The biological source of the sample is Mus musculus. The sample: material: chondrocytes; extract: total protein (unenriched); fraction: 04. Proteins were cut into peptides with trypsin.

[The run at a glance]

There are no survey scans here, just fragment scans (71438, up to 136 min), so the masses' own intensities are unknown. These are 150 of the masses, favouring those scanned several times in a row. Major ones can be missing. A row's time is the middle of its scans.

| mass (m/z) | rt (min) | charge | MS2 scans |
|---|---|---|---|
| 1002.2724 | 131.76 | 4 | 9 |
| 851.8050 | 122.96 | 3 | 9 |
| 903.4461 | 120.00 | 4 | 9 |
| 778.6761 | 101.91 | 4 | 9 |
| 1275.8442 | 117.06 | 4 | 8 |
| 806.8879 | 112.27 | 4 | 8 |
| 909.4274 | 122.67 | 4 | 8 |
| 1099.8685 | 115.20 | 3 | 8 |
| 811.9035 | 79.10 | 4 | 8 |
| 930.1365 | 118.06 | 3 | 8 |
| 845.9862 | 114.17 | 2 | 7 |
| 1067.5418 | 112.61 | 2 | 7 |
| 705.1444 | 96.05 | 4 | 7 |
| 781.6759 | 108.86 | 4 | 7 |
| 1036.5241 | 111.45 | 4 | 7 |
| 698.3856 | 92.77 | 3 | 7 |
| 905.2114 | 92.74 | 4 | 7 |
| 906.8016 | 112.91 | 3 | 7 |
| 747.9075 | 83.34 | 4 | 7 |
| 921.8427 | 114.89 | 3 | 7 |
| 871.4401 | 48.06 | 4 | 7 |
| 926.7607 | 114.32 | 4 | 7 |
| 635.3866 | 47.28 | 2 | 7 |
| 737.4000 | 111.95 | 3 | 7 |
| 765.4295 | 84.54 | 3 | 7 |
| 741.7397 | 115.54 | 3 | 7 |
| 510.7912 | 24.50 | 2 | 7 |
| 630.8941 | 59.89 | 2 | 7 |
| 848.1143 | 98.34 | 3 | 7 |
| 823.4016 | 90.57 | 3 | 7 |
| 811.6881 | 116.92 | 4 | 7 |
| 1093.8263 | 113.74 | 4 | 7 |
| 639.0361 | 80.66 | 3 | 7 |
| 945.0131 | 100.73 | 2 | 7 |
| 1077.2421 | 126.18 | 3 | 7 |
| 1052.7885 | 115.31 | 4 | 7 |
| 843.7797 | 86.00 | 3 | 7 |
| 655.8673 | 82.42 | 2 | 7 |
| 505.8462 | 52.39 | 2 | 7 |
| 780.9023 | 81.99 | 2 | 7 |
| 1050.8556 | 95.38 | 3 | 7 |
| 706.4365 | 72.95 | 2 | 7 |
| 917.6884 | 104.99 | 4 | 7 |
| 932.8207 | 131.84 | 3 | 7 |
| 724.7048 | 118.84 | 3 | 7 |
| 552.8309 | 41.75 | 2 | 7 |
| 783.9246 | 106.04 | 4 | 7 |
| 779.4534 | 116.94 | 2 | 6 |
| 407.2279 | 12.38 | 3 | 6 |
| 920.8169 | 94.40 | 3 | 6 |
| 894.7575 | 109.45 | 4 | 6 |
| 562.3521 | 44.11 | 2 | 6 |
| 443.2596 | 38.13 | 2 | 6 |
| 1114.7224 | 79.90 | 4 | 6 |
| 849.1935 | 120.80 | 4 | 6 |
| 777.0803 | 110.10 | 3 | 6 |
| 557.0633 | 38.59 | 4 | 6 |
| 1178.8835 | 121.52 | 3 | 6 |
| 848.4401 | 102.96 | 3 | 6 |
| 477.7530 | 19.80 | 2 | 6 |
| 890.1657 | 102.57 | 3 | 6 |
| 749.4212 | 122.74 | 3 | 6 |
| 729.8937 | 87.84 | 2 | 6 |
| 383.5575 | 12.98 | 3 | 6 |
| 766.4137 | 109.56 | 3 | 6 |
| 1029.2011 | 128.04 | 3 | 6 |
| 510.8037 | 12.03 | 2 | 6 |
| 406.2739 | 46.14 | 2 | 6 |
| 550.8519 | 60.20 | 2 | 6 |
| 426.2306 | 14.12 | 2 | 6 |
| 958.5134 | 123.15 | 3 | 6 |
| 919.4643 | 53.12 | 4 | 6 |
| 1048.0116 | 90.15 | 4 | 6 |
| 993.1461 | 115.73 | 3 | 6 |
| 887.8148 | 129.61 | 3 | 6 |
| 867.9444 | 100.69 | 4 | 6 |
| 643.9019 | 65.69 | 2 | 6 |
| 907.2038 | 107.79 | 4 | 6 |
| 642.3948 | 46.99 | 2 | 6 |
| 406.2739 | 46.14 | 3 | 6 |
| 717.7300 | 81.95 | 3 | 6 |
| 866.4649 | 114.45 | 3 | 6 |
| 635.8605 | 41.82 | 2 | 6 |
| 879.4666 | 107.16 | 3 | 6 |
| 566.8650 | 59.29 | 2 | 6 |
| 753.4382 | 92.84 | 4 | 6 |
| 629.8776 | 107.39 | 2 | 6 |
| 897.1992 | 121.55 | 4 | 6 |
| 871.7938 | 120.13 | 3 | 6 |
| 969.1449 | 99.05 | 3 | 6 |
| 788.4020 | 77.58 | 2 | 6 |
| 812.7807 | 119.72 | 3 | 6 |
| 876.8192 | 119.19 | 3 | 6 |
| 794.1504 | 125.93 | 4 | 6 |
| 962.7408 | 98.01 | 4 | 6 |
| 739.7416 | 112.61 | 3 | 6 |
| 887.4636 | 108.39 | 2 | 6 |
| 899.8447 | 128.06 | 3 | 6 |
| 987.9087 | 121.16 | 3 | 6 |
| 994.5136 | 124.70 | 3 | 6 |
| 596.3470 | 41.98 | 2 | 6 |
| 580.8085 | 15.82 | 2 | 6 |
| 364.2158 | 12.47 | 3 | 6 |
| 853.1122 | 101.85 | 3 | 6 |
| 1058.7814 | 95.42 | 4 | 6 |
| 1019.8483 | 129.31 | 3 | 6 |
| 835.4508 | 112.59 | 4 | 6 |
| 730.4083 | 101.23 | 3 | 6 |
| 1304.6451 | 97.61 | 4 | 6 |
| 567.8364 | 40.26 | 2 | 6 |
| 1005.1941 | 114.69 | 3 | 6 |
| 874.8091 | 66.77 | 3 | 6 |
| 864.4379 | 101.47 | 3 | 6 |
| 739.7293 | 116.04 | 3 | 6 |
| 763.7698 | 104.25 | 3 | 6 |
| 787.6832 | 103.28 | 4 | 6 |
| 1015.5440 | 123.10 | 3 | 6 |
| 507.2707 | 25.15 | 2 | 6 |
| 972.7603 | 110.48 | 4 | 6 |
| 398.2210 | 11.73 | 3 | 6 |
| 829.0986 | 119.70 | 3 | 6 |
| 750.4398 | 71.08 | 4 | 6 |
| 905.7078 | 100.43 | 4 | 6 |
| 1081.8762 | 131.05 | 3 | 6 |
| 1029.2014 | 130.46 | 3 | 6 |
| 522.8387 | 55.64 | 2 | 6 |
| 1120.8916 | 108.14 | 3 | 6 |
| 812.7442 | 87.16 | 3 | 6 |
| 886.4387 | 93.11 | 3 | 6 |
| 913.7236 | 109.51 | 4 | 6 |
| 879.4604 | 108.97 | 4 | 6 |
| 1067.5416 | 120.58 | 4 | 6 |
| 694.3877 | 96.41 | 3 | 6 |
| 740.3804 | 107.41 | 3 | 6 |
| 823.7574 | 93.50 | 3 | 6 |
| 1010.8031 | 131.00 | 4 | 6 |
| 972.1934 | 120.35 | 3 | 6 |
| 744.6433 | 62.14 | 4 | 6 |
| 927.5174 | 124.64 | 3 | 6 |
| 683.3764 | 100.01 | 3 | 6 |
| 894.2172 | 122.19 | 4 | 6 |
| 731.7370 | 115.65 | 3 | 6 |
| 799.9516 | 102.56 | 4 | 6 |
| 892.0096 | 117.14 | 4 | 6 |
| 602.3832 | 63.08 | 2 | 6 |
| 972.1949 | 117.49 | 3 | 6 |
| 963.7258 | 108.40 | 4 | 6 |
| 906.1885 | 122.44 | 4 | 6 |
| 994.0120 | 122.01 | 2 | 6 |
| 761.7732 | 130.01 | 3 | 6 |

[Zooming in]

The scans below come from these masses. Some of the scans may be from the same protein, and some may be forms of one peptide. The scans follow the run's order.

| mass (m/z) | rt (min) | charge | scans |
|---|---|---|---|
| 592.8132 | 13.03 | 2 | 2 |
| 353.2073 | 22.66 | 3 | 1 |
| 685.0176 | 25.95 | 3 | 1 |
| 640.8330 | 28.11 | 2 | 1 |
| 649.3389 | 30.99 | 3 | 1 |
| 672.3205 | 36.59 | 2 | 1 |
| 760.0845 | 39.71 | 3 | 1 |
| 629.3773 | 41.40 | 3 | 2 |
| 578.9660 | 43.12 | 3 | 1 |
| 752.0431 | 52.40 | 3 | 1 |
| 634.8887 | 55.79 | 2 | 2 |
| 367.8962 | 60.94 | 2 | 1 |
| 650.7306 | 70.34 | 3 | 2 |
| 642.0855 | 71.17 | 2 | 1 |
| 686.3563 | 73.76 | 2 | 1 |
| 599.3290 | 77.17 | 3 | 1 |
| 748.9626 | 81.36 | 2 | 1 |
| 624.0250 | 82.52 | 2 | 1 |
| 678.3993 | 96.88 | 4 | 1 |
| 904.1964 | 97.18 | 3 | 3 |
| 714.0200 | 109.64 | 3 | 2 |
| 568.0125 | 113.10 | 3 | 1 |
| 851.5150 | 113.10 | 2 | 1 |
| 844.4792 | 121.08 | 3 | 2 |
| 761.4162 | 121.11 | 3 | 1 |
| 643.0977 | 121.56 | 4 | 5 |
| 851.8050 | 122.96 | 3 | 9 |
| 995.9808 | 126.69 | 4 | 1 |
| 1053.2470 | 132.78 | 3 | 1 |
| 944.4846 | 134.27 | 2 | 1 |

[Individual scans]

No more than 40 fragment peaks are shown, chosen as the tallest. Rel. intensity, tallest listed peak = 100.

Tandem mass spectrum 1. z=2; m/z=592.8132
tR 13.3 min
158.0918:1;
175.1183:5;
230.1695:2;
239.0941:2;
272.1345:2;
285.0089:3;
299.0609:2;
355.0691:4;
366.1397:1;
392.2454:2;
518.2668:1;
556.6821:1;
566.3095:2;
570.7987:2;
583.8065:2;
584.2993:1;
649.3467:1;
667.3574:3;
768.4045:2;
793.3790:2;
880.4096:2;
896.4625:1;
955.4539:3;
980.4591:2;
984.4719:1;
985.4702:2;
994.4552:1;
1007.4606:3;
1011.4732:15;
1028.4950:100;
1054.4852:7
Best candidate: [+304.2071]-SSSTTQNR
Conf.: 90%
Could also be: n/a
Source protein: Low-density lipoprotein receptor-related protein 12 (Lrp12, Q8BUJ9)
Annotated peaks:
158.0918 y1-NH3+
175.1183 y1+
272.1345 y2-NH3+
392.2454 b1+
518.2668 y4+
566.3095 b3+
583.8065 prec-H2O++
584.2993 prec-NH3++
649.3467 b4-H2O+
667.3574 b4+
768.4045 b5+
793.3790 y7+
896.4625 b6+

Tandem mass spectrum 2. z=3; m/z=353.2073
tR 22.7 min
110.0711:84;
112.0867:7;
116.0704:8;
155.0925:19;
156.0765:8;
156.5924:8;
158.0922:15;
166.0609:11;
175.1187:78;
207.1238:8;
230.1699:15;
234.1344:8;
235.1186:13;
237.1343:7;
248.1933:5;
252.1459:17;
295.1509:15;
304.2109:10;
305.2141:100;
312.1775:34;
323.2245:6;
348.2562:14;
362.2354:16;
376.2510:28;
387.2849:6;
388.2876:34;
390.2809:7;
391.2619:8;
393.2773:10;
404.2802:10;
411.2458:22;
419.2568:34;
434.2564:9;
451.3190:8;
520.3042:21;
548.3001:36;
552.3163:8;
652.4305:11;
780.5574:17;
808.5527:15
Best candidate: [+304.2071]-GGEVVHR
Conf.: 99%
Could also be: n/a
Source protein: Protein phosphatase PTC7 homolog (Pptc7, Q6NVE9)
Annotated peaks:
110.0711 imm. H
112.0867 imm. R-NH3
156.5924 y2++
158.0922 y1-NH3+
175.1187 y1+
237.1343 internal VH
295.1509 y2-NH3+
305.2141 intact tag
312.1775 y2+
362.2354 b1+
391.2619 a2+
411.2458 y3+
419.2568 b2+
520.3042 a3+
548.3001 b3+

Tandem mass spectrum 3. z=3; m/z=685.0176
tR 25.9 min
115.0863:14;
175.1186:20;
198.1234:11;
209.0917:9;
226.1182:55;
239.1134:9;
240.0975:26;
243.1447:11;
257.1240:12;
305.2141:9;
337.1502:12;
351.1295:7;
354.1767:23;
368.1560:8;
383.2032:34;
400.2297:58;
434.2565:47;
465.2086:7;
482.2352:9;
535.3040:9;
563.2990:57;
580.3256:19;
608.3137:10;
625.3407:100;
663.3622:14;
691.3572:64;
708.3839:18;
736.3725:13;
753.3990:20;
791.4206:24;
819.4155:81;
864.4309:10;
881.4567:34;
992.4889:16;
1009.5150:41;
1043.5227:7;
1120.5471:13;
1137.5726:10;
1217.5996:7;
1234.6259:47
Best candidate: [+304.2071]-EEQQPQQQQPQPQR
Conf.: 99%
Could also be: n/a
Source protein: Double-strand-break repair protein rad21 homolog (Rad21, Q61550)
Annotated peaks:
175.1186 y1+
198.1234 internal QP-CO
226.1182 internal QP
257.1240 internal QQ
305.2141 intact tag
354.1767 internal QQP
383.2032 y3-NH3+
400.2297 y3+
434.2565 b1+
482.2352 internal QQPQ
535.3040 a2+
563.2990 b2+
608.3137 y5-NH3+
625.3407 y5+
663.3622 a3+
691.3572 b3+
736.3725 y6-NH3+
753.3990 y6+
791.4206 a4+
819.4155 b4+
864.4309 y7-NH3+
881.4567 y7+
992.4889 y8-NH3+
1009.5150 y8+
1120.5471 y9-NH3+
1137.5726 y9+
1217.5996 y10-NH3+
1234.6259 y10+

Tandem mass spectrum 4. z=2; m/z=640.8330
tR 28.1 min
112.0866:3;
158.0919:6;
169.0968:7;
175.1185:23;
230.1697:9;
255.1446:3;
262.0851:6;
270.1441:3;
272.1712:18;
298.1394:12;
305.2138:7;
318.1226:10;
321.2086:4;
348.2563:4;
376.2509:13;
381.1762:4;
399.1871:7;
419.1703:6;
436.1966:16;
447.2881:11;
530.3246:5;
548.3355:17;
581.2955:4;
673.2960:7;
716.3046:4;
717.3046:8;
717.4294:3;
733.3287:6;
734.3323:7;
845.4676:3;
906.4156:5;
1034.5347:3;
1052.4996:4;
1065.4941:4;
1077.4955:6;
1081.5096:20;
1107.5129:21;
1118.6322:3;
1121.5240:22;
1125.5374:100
Best candidate: [+304.2071]-AATPAETC[+57.0215]R
Conf.: 99%
Could also be: n/a
Source protein: Leucine-rich repeat flightless-interacting protein 1 (Lrrfip1, Q3UZ39)
Annotated peaks:
112.0866 imm. R-NH3
158.0919 y1-NH3+
175.1185 y1+
270.1441 internal ATP
298.1394 internal PAE
305.2138 intact tag
318.1226 y2-NH3+
348.2563 a1+
376.2509 b1+
399.1871 internal TPAE
419.1703 y3-NH3+
436.1966 y3+
447.2881 b2+
530.3246 b3-H2O+
548.3355 b3+
716.3046 y6-NH3+
733.3287 y6+
845.4676 b6+

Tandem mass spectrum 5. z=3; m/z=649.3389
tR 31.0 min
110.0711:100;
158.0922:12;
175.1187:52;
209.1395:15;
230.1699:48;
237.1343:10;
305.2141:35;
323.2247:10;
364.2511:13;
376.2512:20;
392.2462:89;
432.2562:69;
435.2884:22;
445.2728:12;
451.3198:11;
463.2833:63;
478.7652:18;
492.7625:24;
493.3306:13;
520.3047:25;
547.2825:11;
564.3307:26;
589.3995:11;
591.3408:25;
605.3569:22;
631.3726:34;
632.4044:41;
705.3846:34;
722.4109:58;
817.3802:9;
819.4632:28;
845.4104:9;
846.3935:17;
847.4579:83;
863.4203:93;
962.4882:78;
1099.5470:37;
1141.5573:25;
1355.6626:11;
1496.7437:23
Best candidate: unassigned

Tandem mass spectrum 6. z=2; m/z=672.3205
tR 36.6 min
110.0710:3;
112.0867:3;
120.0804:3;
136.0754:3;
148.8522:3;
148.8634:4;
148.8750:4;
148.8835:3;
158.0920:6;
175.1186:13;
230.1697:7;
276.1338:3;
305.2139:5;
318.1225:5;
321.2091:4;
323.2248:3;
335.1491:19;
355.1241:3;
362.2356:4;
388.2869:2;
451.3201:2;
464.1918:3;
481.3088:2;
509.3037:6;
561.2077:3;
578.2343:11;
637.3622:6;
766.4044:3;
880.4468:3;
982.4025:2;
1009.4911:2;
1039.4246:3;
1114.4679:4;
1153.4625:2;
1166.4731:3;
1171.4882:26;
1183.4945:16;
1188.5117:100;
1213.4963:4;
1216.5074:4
Best candidate: [+304.2071]-GFQENEC[+57.0215]R
Conf.: 99%
Could also be: n/a
Source protein: Vacuolar protein sorting-associated protein 41 homolog (Vps41, Q5KU39)
Annotated peaks:
112.0867 imm. R-NH3
120.0804 imm. F
158.0920 y1-NH3+
175.1186 y1+
305.2139 intact tag
318.1225 y2-NH3+
335.1491 y2+
362.2356 b1+
464.1918 y3+
481.3088 a2+
509.3037 b2+
561.2077 y4-NH3+
578.2343 y4+
637.3622 b3+
766.4044 b4+
880.4468 b5+
982.4025 y7+
1009.4911 b6+

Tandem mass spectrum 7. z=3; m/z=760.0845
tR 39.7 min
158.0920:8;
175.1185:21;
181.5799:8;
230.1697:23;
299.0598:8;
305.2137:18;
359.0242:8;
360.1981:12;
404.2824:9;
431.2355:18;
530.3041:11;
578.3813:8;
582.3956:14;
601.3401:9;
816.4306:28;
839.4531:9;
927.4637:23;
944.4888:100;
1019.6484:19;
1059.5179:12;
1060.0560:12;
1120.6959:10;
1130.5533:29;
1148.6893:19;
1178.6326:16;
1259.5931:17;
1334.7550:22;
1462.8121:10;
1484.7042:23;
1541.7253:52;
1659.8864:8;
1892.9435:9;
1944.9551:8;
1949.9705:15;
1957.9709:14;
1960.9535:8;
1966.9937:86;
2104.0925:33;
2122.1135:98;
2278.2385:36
Best candidate: [+304.2071]-K[+304.2071]GPQEADQGGTAVAAGGR
Conf.: 99%
Could also be: n/a
Source protein: Chromosome transmission fidelity protein 18 homolog (Chtf18, Q8BIW9)
Annotated peaks:
158.0920 y1-NH3+
175.1185 y1+
305.2137 intact tag
360.1981 y4+
431.2355 y5+
530.3041 y6+
601.3401 y7+
816.4306 y10+
839.4531 b11++
927.4637 y11-NH3+
944.4888 y11+
1019.6484 b4+
1059.5179 y12+
1120.6959 a5+
1130.5533 y13+
1148.6893 b5+
1259.5931 y14+
1334.7550 b7+
1462.8121 b8+
1484.7042 y16+
1541.7253 y17+
1659.8864 b11-H2O+
2278.2385 prec+

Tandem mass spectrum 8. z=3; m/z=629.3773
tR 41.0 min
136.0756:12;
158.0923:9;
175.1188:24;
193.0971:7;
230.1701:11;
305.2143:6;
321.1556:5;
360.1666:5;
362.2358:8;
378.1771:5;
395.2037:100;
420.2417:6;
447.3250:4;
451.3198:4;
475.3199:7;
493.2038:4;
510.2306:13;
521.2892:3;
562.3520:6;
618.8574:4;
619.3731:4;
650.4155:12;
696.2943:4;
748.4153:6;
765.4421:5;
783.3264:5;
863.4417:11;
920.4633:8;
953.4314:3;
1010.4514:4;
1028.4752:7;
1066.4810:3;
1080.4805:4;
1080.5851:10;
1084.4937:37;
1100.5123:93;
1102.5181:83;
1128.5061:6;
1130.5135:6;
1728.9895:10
Best candidate: [+304.2071]-DTPAK[+304.2071]N[+0.9840]AQK[+304.2071]
Conf.: 85%
Could also be: n/a
Source protein: Nucleophosmin (Npm1, Q61937)
Annotated peaks:
305.2143 intact tag
420.2417 b1+
451.3198 y1+
521.2892 b2+
562.3520 y2-NH3+
618.8574 b6++
650.4155 y3+
748.4153 y4-NH3+
765.4421 y4+

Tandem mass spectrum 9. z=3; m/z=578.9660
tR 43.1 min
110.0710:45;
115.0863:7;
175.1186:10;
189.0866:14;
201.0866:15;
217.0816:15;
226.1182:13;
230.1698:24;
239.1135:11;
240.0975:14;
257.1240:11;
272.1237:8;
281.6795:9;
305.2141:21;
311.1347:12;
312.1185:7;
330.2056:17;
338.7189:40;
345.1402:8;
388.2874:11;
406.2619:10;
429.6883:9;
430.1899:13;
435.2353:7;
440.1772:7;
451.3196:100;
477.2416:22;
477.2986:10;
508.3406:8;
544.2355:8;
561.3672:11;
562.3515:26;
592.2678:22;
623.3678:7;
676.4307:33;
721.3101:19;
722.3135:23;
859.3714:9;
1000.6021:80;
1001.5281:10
Best candidate: SEQQAEALDSPQK[+304.2071]
Conf.: 75%
Could also be: n/a
Source protein: Leucine-rich repeat flightless-interacting protein 1 (Lrrfip1, Q3UZ39), if the peptide is right
Annotated peaks:
189.0866 a2+
217.0816 b2+
272.1237 internal AEA
281.6795 y2-NH3++
305.2141 intact tag
330.2056 y3-NH3++
338.7189 y3++
345.1402 b3+
451.3196 y1+
544.2355 b5+
561.3672 y2-H2O+
562.3515 y2-NH3+
676.4307 y3+

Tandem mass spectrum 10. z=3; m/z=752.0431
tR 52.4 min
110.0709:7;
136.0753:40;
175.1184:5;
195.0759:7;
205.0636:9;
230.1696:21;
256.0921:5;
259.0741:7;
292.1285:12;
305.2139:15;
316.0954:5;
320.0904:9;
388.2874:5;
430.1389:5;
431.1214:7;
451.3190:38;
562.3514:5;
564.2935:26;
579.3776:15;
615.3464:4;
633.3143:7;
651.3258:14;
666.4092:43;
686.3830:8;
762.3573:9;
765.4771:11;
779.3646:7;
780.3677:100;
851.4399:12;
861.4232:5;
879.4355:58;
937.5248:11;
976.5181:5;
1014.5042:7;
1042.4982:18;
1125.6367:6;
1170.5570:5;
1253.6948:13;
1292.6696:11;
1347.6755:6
Best candidate: [+304.2071]-SGDSEVYQM[+15.9949]GDVSQK[+304.2071]
Conf.: 99%
Could also be: n/a
Source protein: Single-stranded DNA-binding protein, mitochondrial (Ssbp1, Q9CYR0)
Annotated peaks:
136.0753 imm. Y
205.0636 internal M[+15.9949]G
292.1285 internal YQ
305.2139 intact tag
320.0904 internal M[+15.9949]GD
451.3190 y1+
562.3514 y2-NH3+
564.2935 b3+
579.3776 y2+
633.3143 b4-H2O+
651.3258 b4+
666.4092 y3+
762.3573 b5-H2O+
765.4771 y4+
780.3677 b5+
851.4399 a6+
861.4232 b6-H2O+
879.4355 b6+
937.5248 y6+
1014.5042 a7+
1042.4982 b7+
1170.5570 b8+

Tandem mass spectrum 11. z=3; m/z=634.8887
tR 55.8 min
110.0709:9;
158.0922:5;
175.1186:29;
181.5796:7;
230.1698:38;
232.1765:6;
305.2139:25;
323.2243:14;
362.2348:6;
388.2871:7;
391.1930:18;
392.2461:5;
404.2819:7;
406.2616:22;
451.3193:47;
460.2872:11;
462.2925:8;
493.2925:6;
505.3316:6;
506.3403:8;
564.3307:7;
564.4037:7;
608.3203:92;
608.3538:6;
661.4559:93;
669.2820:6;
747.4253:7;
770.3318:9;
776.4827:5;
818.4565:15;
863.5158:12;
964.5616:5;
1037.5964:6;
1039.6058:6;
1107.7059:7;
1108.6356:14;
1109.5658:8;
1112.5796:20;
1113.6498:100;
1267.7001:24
Best candidate: unassigned

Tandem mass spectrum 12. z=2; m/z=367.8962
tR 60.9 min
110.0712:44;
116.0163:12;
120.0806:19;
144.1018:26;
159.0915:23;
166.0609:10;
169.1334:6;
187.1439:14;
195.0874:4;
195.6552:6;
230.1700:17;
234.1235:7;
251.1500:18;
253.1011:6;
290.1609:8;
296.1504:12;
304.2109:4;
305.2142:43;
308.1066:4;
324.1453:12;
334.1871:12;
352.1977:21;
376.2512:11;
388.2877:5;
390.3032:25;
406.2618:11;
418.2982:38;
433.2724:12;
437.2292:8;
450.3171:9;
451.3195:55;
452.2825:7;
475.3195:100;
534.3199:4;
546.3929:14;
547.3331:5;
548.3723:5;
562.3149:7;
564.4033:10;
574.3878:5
Best candidate: unassigned

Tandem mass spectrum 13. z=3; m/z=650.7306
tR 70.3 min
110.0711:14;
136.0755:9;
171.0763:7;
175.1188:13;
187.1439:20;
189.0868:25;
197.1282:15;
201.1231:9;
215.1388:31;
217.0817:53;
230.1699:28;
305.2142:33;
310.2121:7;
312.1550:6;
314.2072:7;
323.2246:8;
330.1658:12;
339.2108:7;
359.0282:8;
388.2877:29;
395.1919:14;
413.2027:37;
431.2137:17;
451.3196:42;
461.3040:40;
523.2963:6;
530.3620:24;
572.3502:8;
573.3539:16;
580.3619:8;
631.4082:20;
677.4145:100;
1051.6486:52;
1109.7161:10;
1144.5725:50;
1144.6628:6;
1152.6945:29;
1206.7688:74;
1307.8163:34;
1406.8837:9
Best candidate: SEITLVTPK[+304.2071]PEK[+304.2071]
Conf.: 99%
Could also be: n/a
Source protein: Coatomer subunit gamma-2 (Copg2, Q9QXK3)
Annotated peaks:
187.1439 internal IT-CO
189.0868 a2+
197.1282 internal IT-H2O
201.1231 internal VT
215.1388 internal IT
217.0817 b2+
305.2142 intact tag
312.1550 b3-H2O+
314.2072 internal TLV
330.1658 b3+
339.2108 y3++
413.2027 b4-H2O+
431.2137 b4+
451.3196 y1+
530.3620 internal PK[+304.2071]
580.3619 y2+
631.4082 internal TPK[+304.2071]
677.4145 y3+
1109.7161 y4+
1206.7688 y5+
1307.8163 y6+
1406.8837 y7+

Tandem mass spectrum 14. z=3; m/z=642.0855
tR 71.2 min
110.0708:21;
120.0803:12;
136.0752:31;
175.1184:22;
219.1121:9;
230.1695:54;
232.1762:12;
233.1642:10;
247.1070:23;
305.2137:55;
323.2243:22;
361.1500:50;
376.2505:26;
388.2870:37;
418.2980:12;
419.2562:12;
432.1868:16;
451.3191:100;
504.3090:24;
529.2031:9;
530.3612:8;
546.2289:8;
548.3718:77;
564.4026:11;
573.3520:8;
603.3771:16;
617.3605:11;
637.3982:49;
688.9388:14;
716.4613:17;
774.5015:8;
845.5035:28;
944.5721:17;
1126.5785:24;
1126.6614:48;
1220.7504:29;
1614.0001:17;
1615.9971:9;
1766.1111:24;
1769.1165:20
Best candidate: [+304.2071]-AQVLEVK[+304.2071]PK[+304.2071]
Conf.: 99%
Could also be: n/a
Source protein: Cell cycle checkpoint protein RAD17 (Rad17, Q6NXW6)
Annotated peaks:
305.2137 intact tag
376.2505 b1+
451.3191 y1+
504.3090 b2+
530.3612 y2-H2O+
548.3718 y2+
603.3771 b3+
688.9388 b7++
716.4613 b4+
774.5015 internal LEVK[+304.2071]
845.5035 b5+
944.5721 b6+

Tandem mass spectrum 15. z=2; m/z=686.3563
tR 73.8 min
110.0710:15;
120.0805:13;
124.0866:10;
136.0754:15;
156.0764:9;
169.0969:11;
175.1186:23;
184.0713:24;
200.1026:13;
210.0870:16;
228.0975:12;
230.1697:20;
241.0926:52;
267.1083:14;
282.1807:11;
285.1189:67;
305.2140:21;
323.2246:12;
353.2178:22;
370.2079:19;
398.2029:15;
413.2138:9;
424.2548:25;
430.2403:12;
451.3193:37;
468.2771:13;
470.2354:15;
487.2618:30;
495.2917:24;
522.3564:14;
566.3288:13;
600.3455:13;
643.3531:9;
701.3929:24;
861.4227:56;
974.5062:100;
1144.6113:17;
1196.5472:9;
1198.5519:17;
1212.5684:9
Best candidate: none found

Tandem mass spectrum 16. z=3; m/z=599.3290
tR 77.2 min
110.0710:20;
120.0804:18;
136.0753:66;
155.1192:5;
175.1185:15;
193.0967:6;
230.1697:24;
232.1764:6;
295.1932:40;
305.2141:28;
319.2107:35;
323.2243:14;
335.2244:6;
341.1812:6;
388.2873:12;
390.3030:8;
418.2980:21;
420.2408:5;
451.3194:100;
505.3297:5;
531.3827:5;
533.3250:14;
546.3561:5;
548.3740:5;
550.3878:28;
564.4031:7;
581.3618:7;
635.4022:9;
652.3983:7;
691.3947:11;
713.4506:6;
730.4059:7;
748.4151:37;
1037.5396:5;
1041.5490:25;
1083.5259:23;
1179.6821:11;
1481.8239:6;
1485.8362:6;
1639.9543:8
Best candidate: [+304.2071]-LDGTGYGDYVK[+304.2071]
Conf.: 99%
Could also be: n/a
Source protein: Low-density lipoprotein receptor-related protein 12 (Lrp12, Q8BUJ9)
Annotated peaks:
136.0753 imm. Y
305.2141 intact tag
390.3030 a1+
418.2980 b1+
451.3194 y1+
505.3297 a2+
533.3250 b2+
550.3878 y2+
691.3947 b4+
713.4506 y3+
730.4059 b5-H2O+
748.4151 b5+
1083.5259 b8+

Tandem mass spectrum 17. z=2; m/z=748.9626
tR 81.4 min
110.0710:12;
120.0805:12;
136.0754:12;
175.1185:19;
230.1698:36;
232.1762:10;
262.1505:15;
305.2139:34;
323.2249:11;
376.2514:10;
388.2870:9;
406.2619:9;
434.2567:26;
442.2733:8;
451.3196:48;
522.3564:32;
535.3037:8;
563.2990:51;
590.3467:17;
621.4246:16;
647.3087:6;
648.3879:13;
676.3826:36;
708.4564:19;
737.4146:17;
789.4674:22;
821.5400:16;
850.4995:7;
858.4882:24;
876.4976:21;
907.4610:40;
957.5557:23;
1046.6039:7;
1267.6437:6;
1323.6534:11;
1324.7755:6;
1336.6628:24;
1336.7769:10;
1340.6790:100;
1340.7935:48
Best candidate: [+304.2071]-EEILSVAK[+304.2071]
Conf.: 99%
Could also be: n/a
Source protein: Lymphocyte-specific helicase (Hells, Q60848)
Annotated peaks:
305.2139 intact tag
406.2619 a1+
434.2567 b1+
451.3196 y1+
522.3564 y2+
535.3037 a2+
563.2990 b2+
621.4246 y3+
648.3879 a3+
676.3826 b3+
708.4564 y4+
789.4674 b4+
821.5400 y5+
858.4882 b5-H2O+
876.4976 b5+
957.5557 b6-H2O+
1046.6039 b7+

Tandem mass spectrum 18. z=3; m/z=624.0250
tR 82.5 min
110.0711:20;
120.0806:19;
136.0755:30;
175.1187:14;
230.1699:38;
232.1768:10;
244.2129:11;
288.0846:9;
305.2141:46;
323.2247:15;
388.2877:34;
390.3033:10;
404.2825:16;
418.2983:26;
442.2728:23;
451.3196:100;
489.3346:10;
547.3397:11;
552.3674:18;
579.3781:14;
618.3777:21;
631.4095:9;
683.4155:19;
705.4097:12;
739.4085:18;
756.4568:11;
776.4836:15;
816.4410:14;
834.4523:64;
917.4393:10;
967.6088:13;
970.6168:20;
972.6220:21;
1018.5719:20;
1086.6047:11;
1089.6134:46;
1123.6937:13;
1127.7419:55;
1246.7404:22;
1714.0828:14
Best candidate: [+304.2071]-LAESEIALC[+57.0215]QK[+304.2071]
Conf.: 99%
Could also be: n/a
Source protein: Peptide chain release factor 1-like, mitochondrial (Mtrf1l, Q8BJU9)
Annotated peaks:
305.2141 intact tag
390.3033 a1+
418.2983 b1+
451.3196 y1+
489.3346 b2+
579.3781 y2+
618.3777 b3+
705.4097 b4+
739.4085 y3+
816.4410 b5-H2O+
834.4523 b5+
1018.5719 b7+

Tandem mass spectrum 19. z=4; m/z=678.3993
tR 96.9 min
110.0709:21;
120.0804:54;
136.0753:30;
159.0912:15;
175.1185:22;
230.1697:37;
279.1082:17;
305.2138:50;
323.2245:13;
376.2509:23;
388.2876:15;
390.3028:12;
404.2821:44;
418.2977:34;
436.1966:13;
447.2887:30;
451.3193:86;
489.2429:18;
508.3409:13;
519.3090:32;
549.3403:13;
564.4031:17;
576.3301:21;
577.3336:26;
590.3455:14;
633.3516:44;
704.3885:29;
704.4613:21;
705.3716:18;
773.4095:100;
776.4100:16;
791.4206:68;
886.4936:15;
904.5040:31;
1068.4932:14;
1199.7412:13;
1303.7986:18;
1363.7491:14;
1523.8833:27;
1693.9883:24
Best candidate: [+304.2071]-VN[+0.9840]NASLIGLGYTQTLRPGVK[+304.2071]
Conf.: 90%
Could also be: [+304.2071]-VNN[+0.9840]ASLIGLGYTQTLRPGVK[+304.2071], 5%
The peaks do not settle the modification site.
Source protein: Non-selective voltage-gated ion channel VDAC3 (Vdac3, Q60931)
Annotated peaks for the leading candidate:
136.0753 imm. Y
305.2138 intact tag
404.2821 b1+
451.3193 y1+
519.3090 b2+
633.3516 b3+
704.3885 b4+
704.4613 y4+
773.4095 b5-H2O+
791.4206 b5+
886.4936 b6-H2O+
904.5040 b6+
1303.7986 y9+
1523.8833 y11+
1693.9883 y13+

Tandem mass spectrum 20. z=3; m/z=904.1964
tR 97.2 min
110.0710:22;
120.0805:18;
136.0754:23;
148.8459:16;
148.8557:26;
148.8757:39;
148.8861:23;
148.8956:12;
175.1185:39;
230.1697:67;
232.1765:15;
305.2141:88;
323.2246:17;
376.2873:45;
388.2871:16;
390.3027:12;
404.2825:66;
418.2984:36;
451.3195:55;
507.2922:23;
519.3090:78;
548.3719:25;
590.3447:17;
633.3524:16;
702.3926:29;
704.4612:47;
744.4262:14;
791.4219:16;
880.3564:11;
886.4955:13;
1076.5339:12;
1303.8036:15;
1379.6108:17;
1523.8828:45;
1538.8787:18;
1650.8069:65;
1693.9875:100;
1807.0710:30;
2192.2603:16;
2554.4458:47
Same neutral mass as scan 19, in a different charge state and at about the same time. Shared peaks include that scan's b2+, b3+, b5+, y1+, y4+, y9+, y11+ and y13+.
Best candidate: [+304.2071]-VN[+0.9840]NASLIGLGYTQTLRPGVK[+304.2071]
Conf.: 98%
Could also be: n/a
Source protein: Non-selective voltage-gated ion channel VDAC3 (Vdac3, Q60931)
Annotated peaks:
136.0754 imm. Y
305.2141 intact tag
376.2873 a1+
404.2825 b1+
451.3195 y1+
519.3090 b2+
633.3524 b3+
704.4612 y4+
791.4219 b5+
886.4955 b6-H2O+
1303.8036 y9+
1523.8828 y11+
1693.9875 y13+
1807.0710 y14+
2192.2603 y18+

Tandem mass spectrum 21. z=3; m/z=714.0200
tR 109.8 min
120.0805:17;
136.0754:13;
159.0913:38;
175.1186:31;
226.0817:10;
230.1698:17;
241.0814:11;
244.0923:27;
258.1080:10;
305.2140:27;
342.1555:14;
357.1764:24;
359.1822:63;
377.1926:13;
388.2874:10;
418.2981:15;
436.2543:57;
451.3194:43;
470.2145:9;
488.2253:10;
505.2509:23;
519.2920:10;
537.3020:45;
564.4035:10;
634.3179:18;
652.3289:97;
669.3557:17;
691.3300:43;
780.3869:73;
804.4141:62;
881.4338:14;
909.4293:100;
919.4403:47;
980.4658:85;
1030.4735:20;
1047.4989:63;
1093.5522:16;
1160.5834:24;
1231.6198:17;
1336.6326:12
Best candidate: [+304.2071]-MTDQEAIQDLWQW[+15.9949]R
Conf.: 90%
Could also be: n/a
Source protein: Nucleophosmin (Npm1, Q61937)
Annotated peaks:
159.0913 imm. W
175.1186 y1+
244.0923 internal DQ
258.1080 internal QE
305.2140 intact tag
357.1764 internal IQD
359.1822 y2-H2O+
377.1926 y2+
436.2543 b1+
488.2253 y3-NH3+
505.2509 y3+
519.2920 b2-H2O+
537.3020 b2+
634.3179 b3-H2O+
652.3289 b3+
691.3300 y4+
780.3869 b4+
804.4141 y5+
881.4338 a5+
909.4293 b5+
919.4403 y6+
980.4658 b6+
1030.4735 y7-NH3+
1047.4989 y7+
1093.5522 b7+
1160.5834 y8+
1231.6198 y9+
1336.6326 b9+

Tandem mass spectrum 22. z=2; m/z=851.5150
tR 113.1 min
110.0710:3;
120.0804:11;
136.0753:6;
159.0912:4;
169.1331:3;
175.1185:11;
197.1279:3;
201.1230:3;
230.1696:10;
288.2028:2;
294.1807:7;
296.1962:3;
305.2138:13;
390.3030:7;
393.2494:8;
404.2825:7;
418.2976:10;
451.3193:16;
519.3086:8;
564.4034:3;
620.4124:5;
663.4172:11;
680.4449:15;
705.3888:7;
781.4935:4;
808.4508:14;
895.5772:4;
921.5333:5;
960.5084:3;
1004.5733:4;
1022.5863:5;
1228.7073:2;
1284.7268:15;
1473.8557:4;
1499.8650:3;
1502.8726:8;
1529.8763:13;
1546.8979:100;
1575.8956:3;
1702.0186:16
Best candidate: [+304.2071]-LGGFEITPPVVLR
Conf.: 99%
Could also be: n/a
Source protein: Nucleophosmin (Npm1, Q61937)
Annotated peaks:
120.0804 imm. F
175.1185 y1+
288.2028 y2+
294.1807 internal PPV
296.1962 internal PVV
305.2138 intact tag
390.3030 a1+
393.2494 internal PPVV
418.2976 b1+
663.4172 y6-NH3+
680.4449 y6+
781.4935 y7+
808.4508 b5+
921.5333 b6+
1004.5733 b7-H2O+
1022.5863 b7+
1284.7268 y12+
1702.0186 prec+

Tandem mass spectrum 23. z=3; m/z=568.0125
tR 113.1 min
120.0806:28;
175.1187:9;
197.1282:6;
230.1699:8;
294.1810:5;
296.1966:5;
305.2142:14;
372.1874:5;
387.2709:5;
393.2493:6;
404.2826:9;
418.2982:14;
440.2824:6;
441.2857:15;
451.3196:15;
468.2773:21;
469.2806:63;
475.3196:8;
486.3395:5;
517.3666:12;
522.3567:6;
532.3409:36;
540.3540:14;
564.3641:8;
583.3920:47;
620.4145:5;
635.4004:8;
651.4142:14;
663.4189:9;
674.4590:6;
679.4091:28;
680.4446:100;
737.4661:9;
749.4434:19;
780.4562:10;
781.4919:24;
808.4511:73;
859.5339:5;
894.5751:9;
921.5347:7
Same neutral mass as scan 22, in a different charge state and at about the same time. The peaks in common include scan 22's b1+, b5+, b6+, y1+, y6+ and y7+.
Best candidate: [+304.2071]-LGGFEITPPVVLR
Conf.: 99%
Could also be: n/a
Source protein: Nucleophosmin (Npm1, Q61937)
Annotated peaks:
120.0806 imm. F
175.1187 y1+
197.1282 internal PV
294.1810 internal PPV
296.1966 internal PVV
305.2142 intact tag
387.2709 y3+
393.2493 internal PPVV
418.2982 b1+
475.3196 b2+
486.3395 y4+
532.3409 b3+
583.3920 y5+
651.4142 a4+
663.4189 y6-NH3+
679.4091 b4+
680.4446 y6+
780.4562 a5+
781.4919 y7+
808.4511 b5+
894.5751 y8+
921.5347 b6+

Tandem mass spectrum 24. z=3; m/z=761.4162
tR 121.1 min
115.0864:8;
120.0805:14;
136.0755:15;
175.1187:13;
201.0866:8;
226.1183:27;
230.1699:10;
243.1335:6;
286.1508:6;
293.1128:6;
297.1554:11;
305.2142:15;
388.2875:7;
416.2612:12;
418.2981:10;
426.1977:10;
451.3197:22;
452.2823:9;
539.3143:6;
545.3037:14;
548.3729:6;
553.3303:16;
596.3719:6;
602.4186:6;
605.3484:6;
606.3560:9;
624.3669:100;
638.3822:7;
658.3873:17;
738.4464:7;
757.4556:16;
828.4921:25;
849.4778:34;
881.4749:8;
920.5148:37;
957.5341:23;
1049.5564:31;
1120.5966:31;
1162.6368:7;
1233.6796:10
Best candidate: [+304.2071]-FTAPQAELYEAVLEIQR
Conf.: 99%
Could also be: n/a
Source protein: Xaa-Pro aminopeptidase 3 (Xpnpep3, B7ZMP1)
Annotated peaks:
120.0805 imm. F
136.0755 imm. Y
175.1187 y1+
201.0866 internal AE
226.1183 internal PQ
243.1335 internal EL
286.1508 y2-NH3+
293.1128 internal YE
297.1554 internal APQ
305.2142 intact tag
416.2612 y3+
426.1977 internal PQAE
452.2823 b1+
545.3037 y4+
553.3303 b2+
596.3719 a3+
606.3560 b3-H2O+
624.3669 b3+
658.3873 y5+
757.4556 y6+
828.4921 y7+
849.4778 b5+
920.5148 b6+
957.5341 y8+
1049.5564 b7+
1120.5966 y9+
1162.6368 b8+
1233.6796 y10+

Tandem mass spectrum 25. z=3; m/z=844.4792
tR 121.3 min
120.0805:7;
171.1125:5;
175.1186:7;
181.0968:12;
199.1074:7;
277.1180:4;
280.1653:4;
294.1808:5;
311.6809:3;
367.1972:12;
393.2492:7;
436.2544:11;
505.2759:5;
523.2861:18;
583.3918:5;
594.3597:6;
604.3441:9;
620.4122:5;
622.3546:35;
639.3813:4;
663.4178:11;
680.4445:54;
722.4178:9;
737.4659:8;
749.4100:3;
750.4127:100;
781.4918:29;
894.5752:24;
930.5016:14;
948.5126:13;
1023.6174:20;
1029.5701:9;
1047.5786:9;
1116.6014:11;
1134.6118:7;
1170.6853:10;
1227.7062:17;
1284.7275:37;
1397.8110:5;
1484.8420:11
Relative to scan 23, the neutral mass is about 829.40 Da heavier. The peaks in common include that scan's y1+, y5+, y6+, y7+ and y8+.
Best candidate: [+304.2071]-MSVQPTVSLGGFEITPPVVLR
Conf.: 99%
Could also be: n/a
Source protein: Nucleophosmin (Npm1, Q61937)
Annotated peaks:
120.0805 imm. F
171.1125 internal LG
175.1186 y1+
181.0968 internal PT-H2O
199.1074 internal PT
277.1180 internal FE
294.1808 internal PPV
393.2492 internal PPVV
436.2544 b1+
505.2759 b2-H2O+
523.2861 b2+
583.3918 y5+
594.3597 a3+
604.3441 b3-H2O+
622.3546 b3+
663.4178 y6-NH3+
680.4445 y6+
722.4178 a4+
750.4127 b4+
781.4918 y7+
894.5752 y8+
930.5016 b6-H2O+
948.5126 b6+
1023.6174 y9+
1029.5701 b7-H2O+
1047.5786 b7+
1116.6014 b8-H2O+
1134.6118 b8+
1170.6853 y10+
1227.7062 y11+
1284.7275 y12+
1397.8110 y13+
1484.8420 y14+

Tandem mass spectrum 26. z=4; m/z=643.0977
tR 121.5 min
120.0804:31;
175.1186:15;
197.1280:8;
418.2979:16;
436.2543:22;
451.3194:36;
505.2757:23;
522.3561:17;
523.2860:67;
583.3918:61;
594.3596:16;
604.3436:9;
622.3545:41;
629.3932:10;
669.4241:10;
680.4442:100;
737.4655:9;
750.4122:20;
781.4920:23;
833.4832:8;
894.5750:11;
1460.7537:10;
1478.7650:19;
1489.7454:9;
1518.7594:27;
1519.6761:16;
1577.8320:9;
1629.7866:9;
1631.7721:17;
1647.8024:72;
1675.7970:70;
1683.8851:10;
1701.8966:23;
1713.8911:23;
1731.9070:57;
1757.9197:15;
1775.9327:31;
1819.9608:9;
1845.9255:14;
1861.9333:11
Best candidate: [+304.2071]-MSVQPTVSLGGFEITPPVVLR + a calcium ion in place of two protons (+37.947 Da) (site open)
Conf.: 40%
Could also be: n/a
Source protein: Nucleophosmin (Npm1, Q61937), if the peptide is right
Annotated peaks:
120.0804 imm. F
175.1186 y1+
197.1280 internal PV
436.2543 b1+
505.2757 b2-H2O+
523.2860 b2+
583.3918 y5+
594.3596 a3+
604.3436 b3-H2O+
622.3545 b3+
680.4442 y6+
750.4122 b4+
781.4920 y7+
894.5750 y8+
1647.8024 a13+
1675.7970 b13+
1819.9608 y17+

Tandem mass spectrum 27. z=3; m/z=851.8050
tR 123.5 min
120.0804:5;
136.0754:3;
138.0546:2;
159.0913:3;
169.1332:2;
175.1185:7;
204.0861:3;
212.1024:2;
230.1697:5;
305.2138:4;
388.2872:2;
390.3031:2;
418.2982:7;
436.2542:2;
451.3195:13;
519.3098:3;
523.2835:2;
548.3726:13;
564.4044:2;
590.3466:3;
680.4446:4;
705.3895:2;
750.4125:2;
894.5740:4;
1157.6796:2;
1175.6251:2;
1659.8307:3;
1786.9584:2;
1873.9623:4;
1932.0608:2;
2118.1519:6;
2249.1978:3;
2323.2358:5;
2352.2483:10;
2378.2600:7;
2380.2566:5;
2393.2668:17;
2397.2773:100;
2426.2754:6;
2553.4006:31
Best candidate: [+304.2071]-MSVQPTVSLGGFEITPPVVLR and a sodium ion in place of a proton (+21.982 Da), position not fixed by the fragments
Conf.: 40%
Could also be: n/a
Source protein: Nucleophosmin (Npm1, Q61937), if the peptide is right
Annotated peaks:
120.0804 imm. F
175.1185 y1+
305.2138 intact tag
436.2542 b1+
523.2835 b2+
680.4446 y6+
750.4125 b4+
894.5740 y8+
1659.8307 b13+
1786.9584 y17-NH3+
1873.9623 b15+
1932.0608 y18+
2118.1519 y20+
2553.4006 prec+

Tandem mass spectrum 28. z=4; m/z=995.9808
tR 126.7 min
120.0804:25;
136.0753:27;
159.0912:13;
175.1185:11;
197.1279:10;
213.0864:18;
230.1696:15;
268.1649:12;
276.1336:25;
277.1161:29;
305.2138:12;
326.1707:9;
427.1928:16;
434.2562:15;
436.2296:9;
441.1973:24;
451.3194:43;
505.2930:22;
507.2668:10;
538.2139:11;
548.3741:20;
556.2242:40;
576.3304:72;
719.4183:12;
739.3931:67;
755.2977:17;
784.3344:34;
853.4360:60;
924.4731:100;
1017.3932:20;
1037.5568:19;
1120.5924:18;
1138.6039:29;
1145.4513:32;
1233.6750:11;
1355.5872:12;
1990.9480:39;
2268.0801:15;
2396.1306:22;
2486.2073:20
Best candidate: [+304.2071]-EAAYNAITLPEEFHDFDQPLPDLDDIDVAQQF
Conf.: 90%
Could also be: n/a
Source protein: Double-strand-break repair protein rad21 homolog (Rad21, Q61550)
Annotated peaks:
120.0804 imm. F
136.0753 imm. Y
213.0864 internal PD
276.1336 y2-H2O+
277.1161 y2-NH3+
305.2138 intact tag
326.1707 internal LPD
434.2562 b1+
441.1973 internal PDLD
505.2930 b2+
556.2242 internal PDLDD
576.3304 b3+
739.3931 b4+
755.2977 internal PEEFHD
853.4360 b5+
924.4731 b6+
1037.5568 b7+
1120.5924 b8-H2O+
1138.6039 b8+
1233.6750 b9-H2O+
1990.9480 prec++
2268.0801 b17+
2396.1306 b18+

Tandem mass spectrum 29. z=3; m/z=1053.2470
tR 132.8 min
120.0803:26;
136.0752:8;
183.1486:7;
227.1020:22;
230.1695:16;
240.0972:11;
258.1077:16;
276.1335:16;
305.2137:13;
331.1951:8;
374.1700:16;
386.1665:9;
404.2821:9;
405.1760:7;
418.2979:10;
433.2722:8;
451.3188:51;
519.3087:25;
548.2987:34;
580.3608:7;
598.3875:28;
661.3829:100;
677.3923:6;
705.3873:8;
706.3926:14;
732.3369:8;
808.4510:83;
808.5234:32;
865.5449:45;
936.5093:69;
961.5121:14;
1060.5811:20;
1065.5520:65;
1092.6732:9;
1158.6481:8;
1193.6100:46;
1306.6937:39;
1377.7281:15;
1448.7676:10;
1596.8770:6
Best candidate: [+304.2071]-QDIFQEQLAAIPEFMNLGPLFK[+304.2071]
Conf.: 99%
Could also be: n/a
Source protein: Coatomer subunit gamma-2 (Copg2, Q9QXK3)
Annotated peaks:
120.0803 imm. F
227.1020 internal PE
240.0972 internal QE-H2O
258.1077 internal QE
276.1335 internal FQ
305.2137 intact tag
374.1700 internal PEF
386.1665 internal QEQ
405.1760 internal FQE
433.2722 b1+
451.3188 y1+
548.2987 b2+
598.3875 y2+
661.3829 b3+
732.3369 internal PEFMNL
808.4510 b4+
808.5234 y4+
865.5449 y5+
936.5093 b5+
1065.5520 b6+
1092.6732 y7+
1193.6100 b7+
1306.6937 b8+
1377.7281 b9+
1448.7676 b10+
1596.8770 y11+

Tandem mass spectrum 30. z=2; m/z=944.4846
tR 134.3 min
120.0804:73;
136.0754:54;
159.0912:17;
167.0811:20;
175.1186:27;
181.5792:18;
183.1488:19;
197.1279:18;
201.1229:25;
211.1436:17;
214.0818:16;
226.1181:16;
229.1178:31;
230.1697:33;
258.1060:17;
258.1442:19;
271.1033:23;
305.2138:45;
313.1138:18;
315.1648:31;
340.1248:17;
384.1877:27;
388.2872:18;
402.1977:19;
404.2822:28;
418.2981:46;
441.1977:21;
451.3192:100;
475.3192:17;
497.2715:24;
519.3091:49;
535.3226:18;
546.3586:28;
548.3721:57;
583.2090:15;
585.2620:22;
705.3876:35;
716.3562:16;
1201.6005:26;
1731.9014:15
Best candidate: unknown

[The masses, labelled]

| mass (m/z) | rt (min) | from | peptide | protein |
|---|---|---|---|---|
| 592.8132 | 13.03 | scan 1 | [+304.2071]-SSSTTQNR | Lrp12 |
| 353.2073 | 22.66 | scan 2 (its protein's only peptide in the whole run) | [+304.2071]-GGEVVHR | Pptc7 (rests on one peptide) |
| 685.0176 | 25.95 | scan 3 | [+304.2071]-EEQQPQQQQPQPQR | Rad21 |
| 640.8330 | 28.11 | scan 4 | [+304.2071]-AATPAETC[+57.0215]R | Lrrfip1 |
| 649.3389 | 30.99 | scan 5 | unknown | - |
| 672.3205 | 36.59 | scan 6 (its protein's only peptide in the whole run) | [+304.2071]-GFQENEC[+57.0215]R | Vps41 (rests on one peptide) |
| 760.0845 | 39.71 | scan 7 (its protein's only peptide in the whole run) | [+304.2071]-K[+304.2071]GPQEADQGGTAVAAGGR | Chtf18 (rests on one peptide) |
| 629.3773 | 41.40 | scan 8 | [+304.2071]-DTPAK[+304.2071]N[+0.9840]AQK[+304.2071] | Npm1 |
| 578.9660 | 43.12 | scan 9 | SEQQAEALDSPQK[+304.2071] (uncertain) | Lrrfip1, if the peptide is right |
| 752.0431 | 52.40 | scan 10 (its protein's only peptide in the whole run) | [+304.2071]-SGDSEVYQM[+15.9949]GDVSQK[+304.2071] | Ssbp1 (rests on one peptide) |
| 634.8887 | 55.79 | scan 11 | unknown | - |
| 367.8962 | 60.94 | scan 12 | unknown | - |
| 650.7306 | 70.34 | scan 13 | SEITLVTPK[+304.2071]PEK[+304.2071] | Copg2 |
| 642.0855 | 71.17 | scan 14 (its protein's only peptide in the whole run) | [+304.2071]-AQVLEVK[+304.2071]PK[+304.2071] | Rad17 (rests on one peptide) |
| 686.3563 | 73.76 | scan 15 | unknown | - |
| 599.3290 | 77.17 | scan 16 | [+304.2071]-LDGTGYGDYVK[+304.2071] | Lrp12 |
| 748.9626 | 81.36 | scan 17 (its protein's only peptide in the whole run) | [+304.2071]-EEILSVAK[+304.2071] | Hells (rests on one peptide) |
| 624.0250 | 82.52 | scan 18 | [+304.2071]-LAESEIALC[+57.0215]QK[+304.2071] | Mtrf1l |
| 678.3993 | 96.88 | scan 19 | [+304.2071]-VN[+0.9840]NASLIGLGYTQTLRPGVK[+304.2071] (site uncertain) | Vdac3 |
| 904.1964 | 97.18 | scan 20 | [+304.2071]-VN[+0.9840]NASLIGLGYTQTLRPGVK[+304.2071] | Vdac3 |
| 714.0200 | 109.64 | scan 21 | [+304.2071]-MTDQEAIQDLWQW[+15.9949]R | Npm1 |
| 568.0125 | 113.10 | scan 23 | [+304.2071]-LGGFEITPPVVLR | Npm1 |
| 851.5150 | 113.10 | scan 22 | [+304.2071]-LGGFEITPPVVLR | Npm1 |
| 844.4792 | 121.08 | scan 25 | [+304.2071]-MSVQPTVSLGGFEITPPVVLR | Npm1 |
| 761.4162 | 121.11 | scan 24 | [+304.2071]-FTAPQAELYEAVLEIQR | Xpnpep3 |
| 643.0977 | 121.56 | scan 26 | [+304.2071]-MSVQPTVSLGGFEITPPVVLR plus a calcium ion in place of two protons (+37.947 Da), site not determined (only a guess) | Npm1, if the peptide is right |
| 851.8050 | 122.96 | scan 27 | [+304.2071]-MSVQPTVSLGGFEITPPVVLR + a sodium ion in place of a proton (+21.982 Da) (site open) (only a guess) | Npm1, if the peptide is right |
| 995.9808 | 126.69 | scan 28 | [+304.2071]-EAAYNAITLPEEFHDFDQPLPDLDDIDVAQQF | Rad21 |
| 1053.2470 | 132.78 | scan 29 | [+304.2071]-QDIFQEQLAAIPEFMNLGPLFK[+304.2071] | Copg2 |
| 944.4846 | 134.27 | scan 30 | unknown | - |

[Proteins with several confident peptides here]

- Scans 1 and 16: 2 peptides of Low-density lipoprotein receptor-related protein 12 (Lrp12, Q8BUJ9). These scans cover residues 306-316 and 746-753 of its 858 residues.
- Scans 3 and 28: 2 peptides of Double-strand-break repair protein rad21 homolog (Rad21, Q61550). These scans cover residues 102-133 and 428-441 of its 635 residues.
- Scans 8, 21, 22, 23 and 25: 4 peptides of Nucleophosmin (Npm1, Q61937). These scans cover residues 81-101, 197-205 and 276-289 of its 292 residues. Scans 26 and 27 may belong here too.
- Scans 13 and 29: 2 peptides of Coatomer subunit gamma-2 (Copg2, Q9QXK3). These scans cover residues 591-602 and 608-629 of its 871 residues.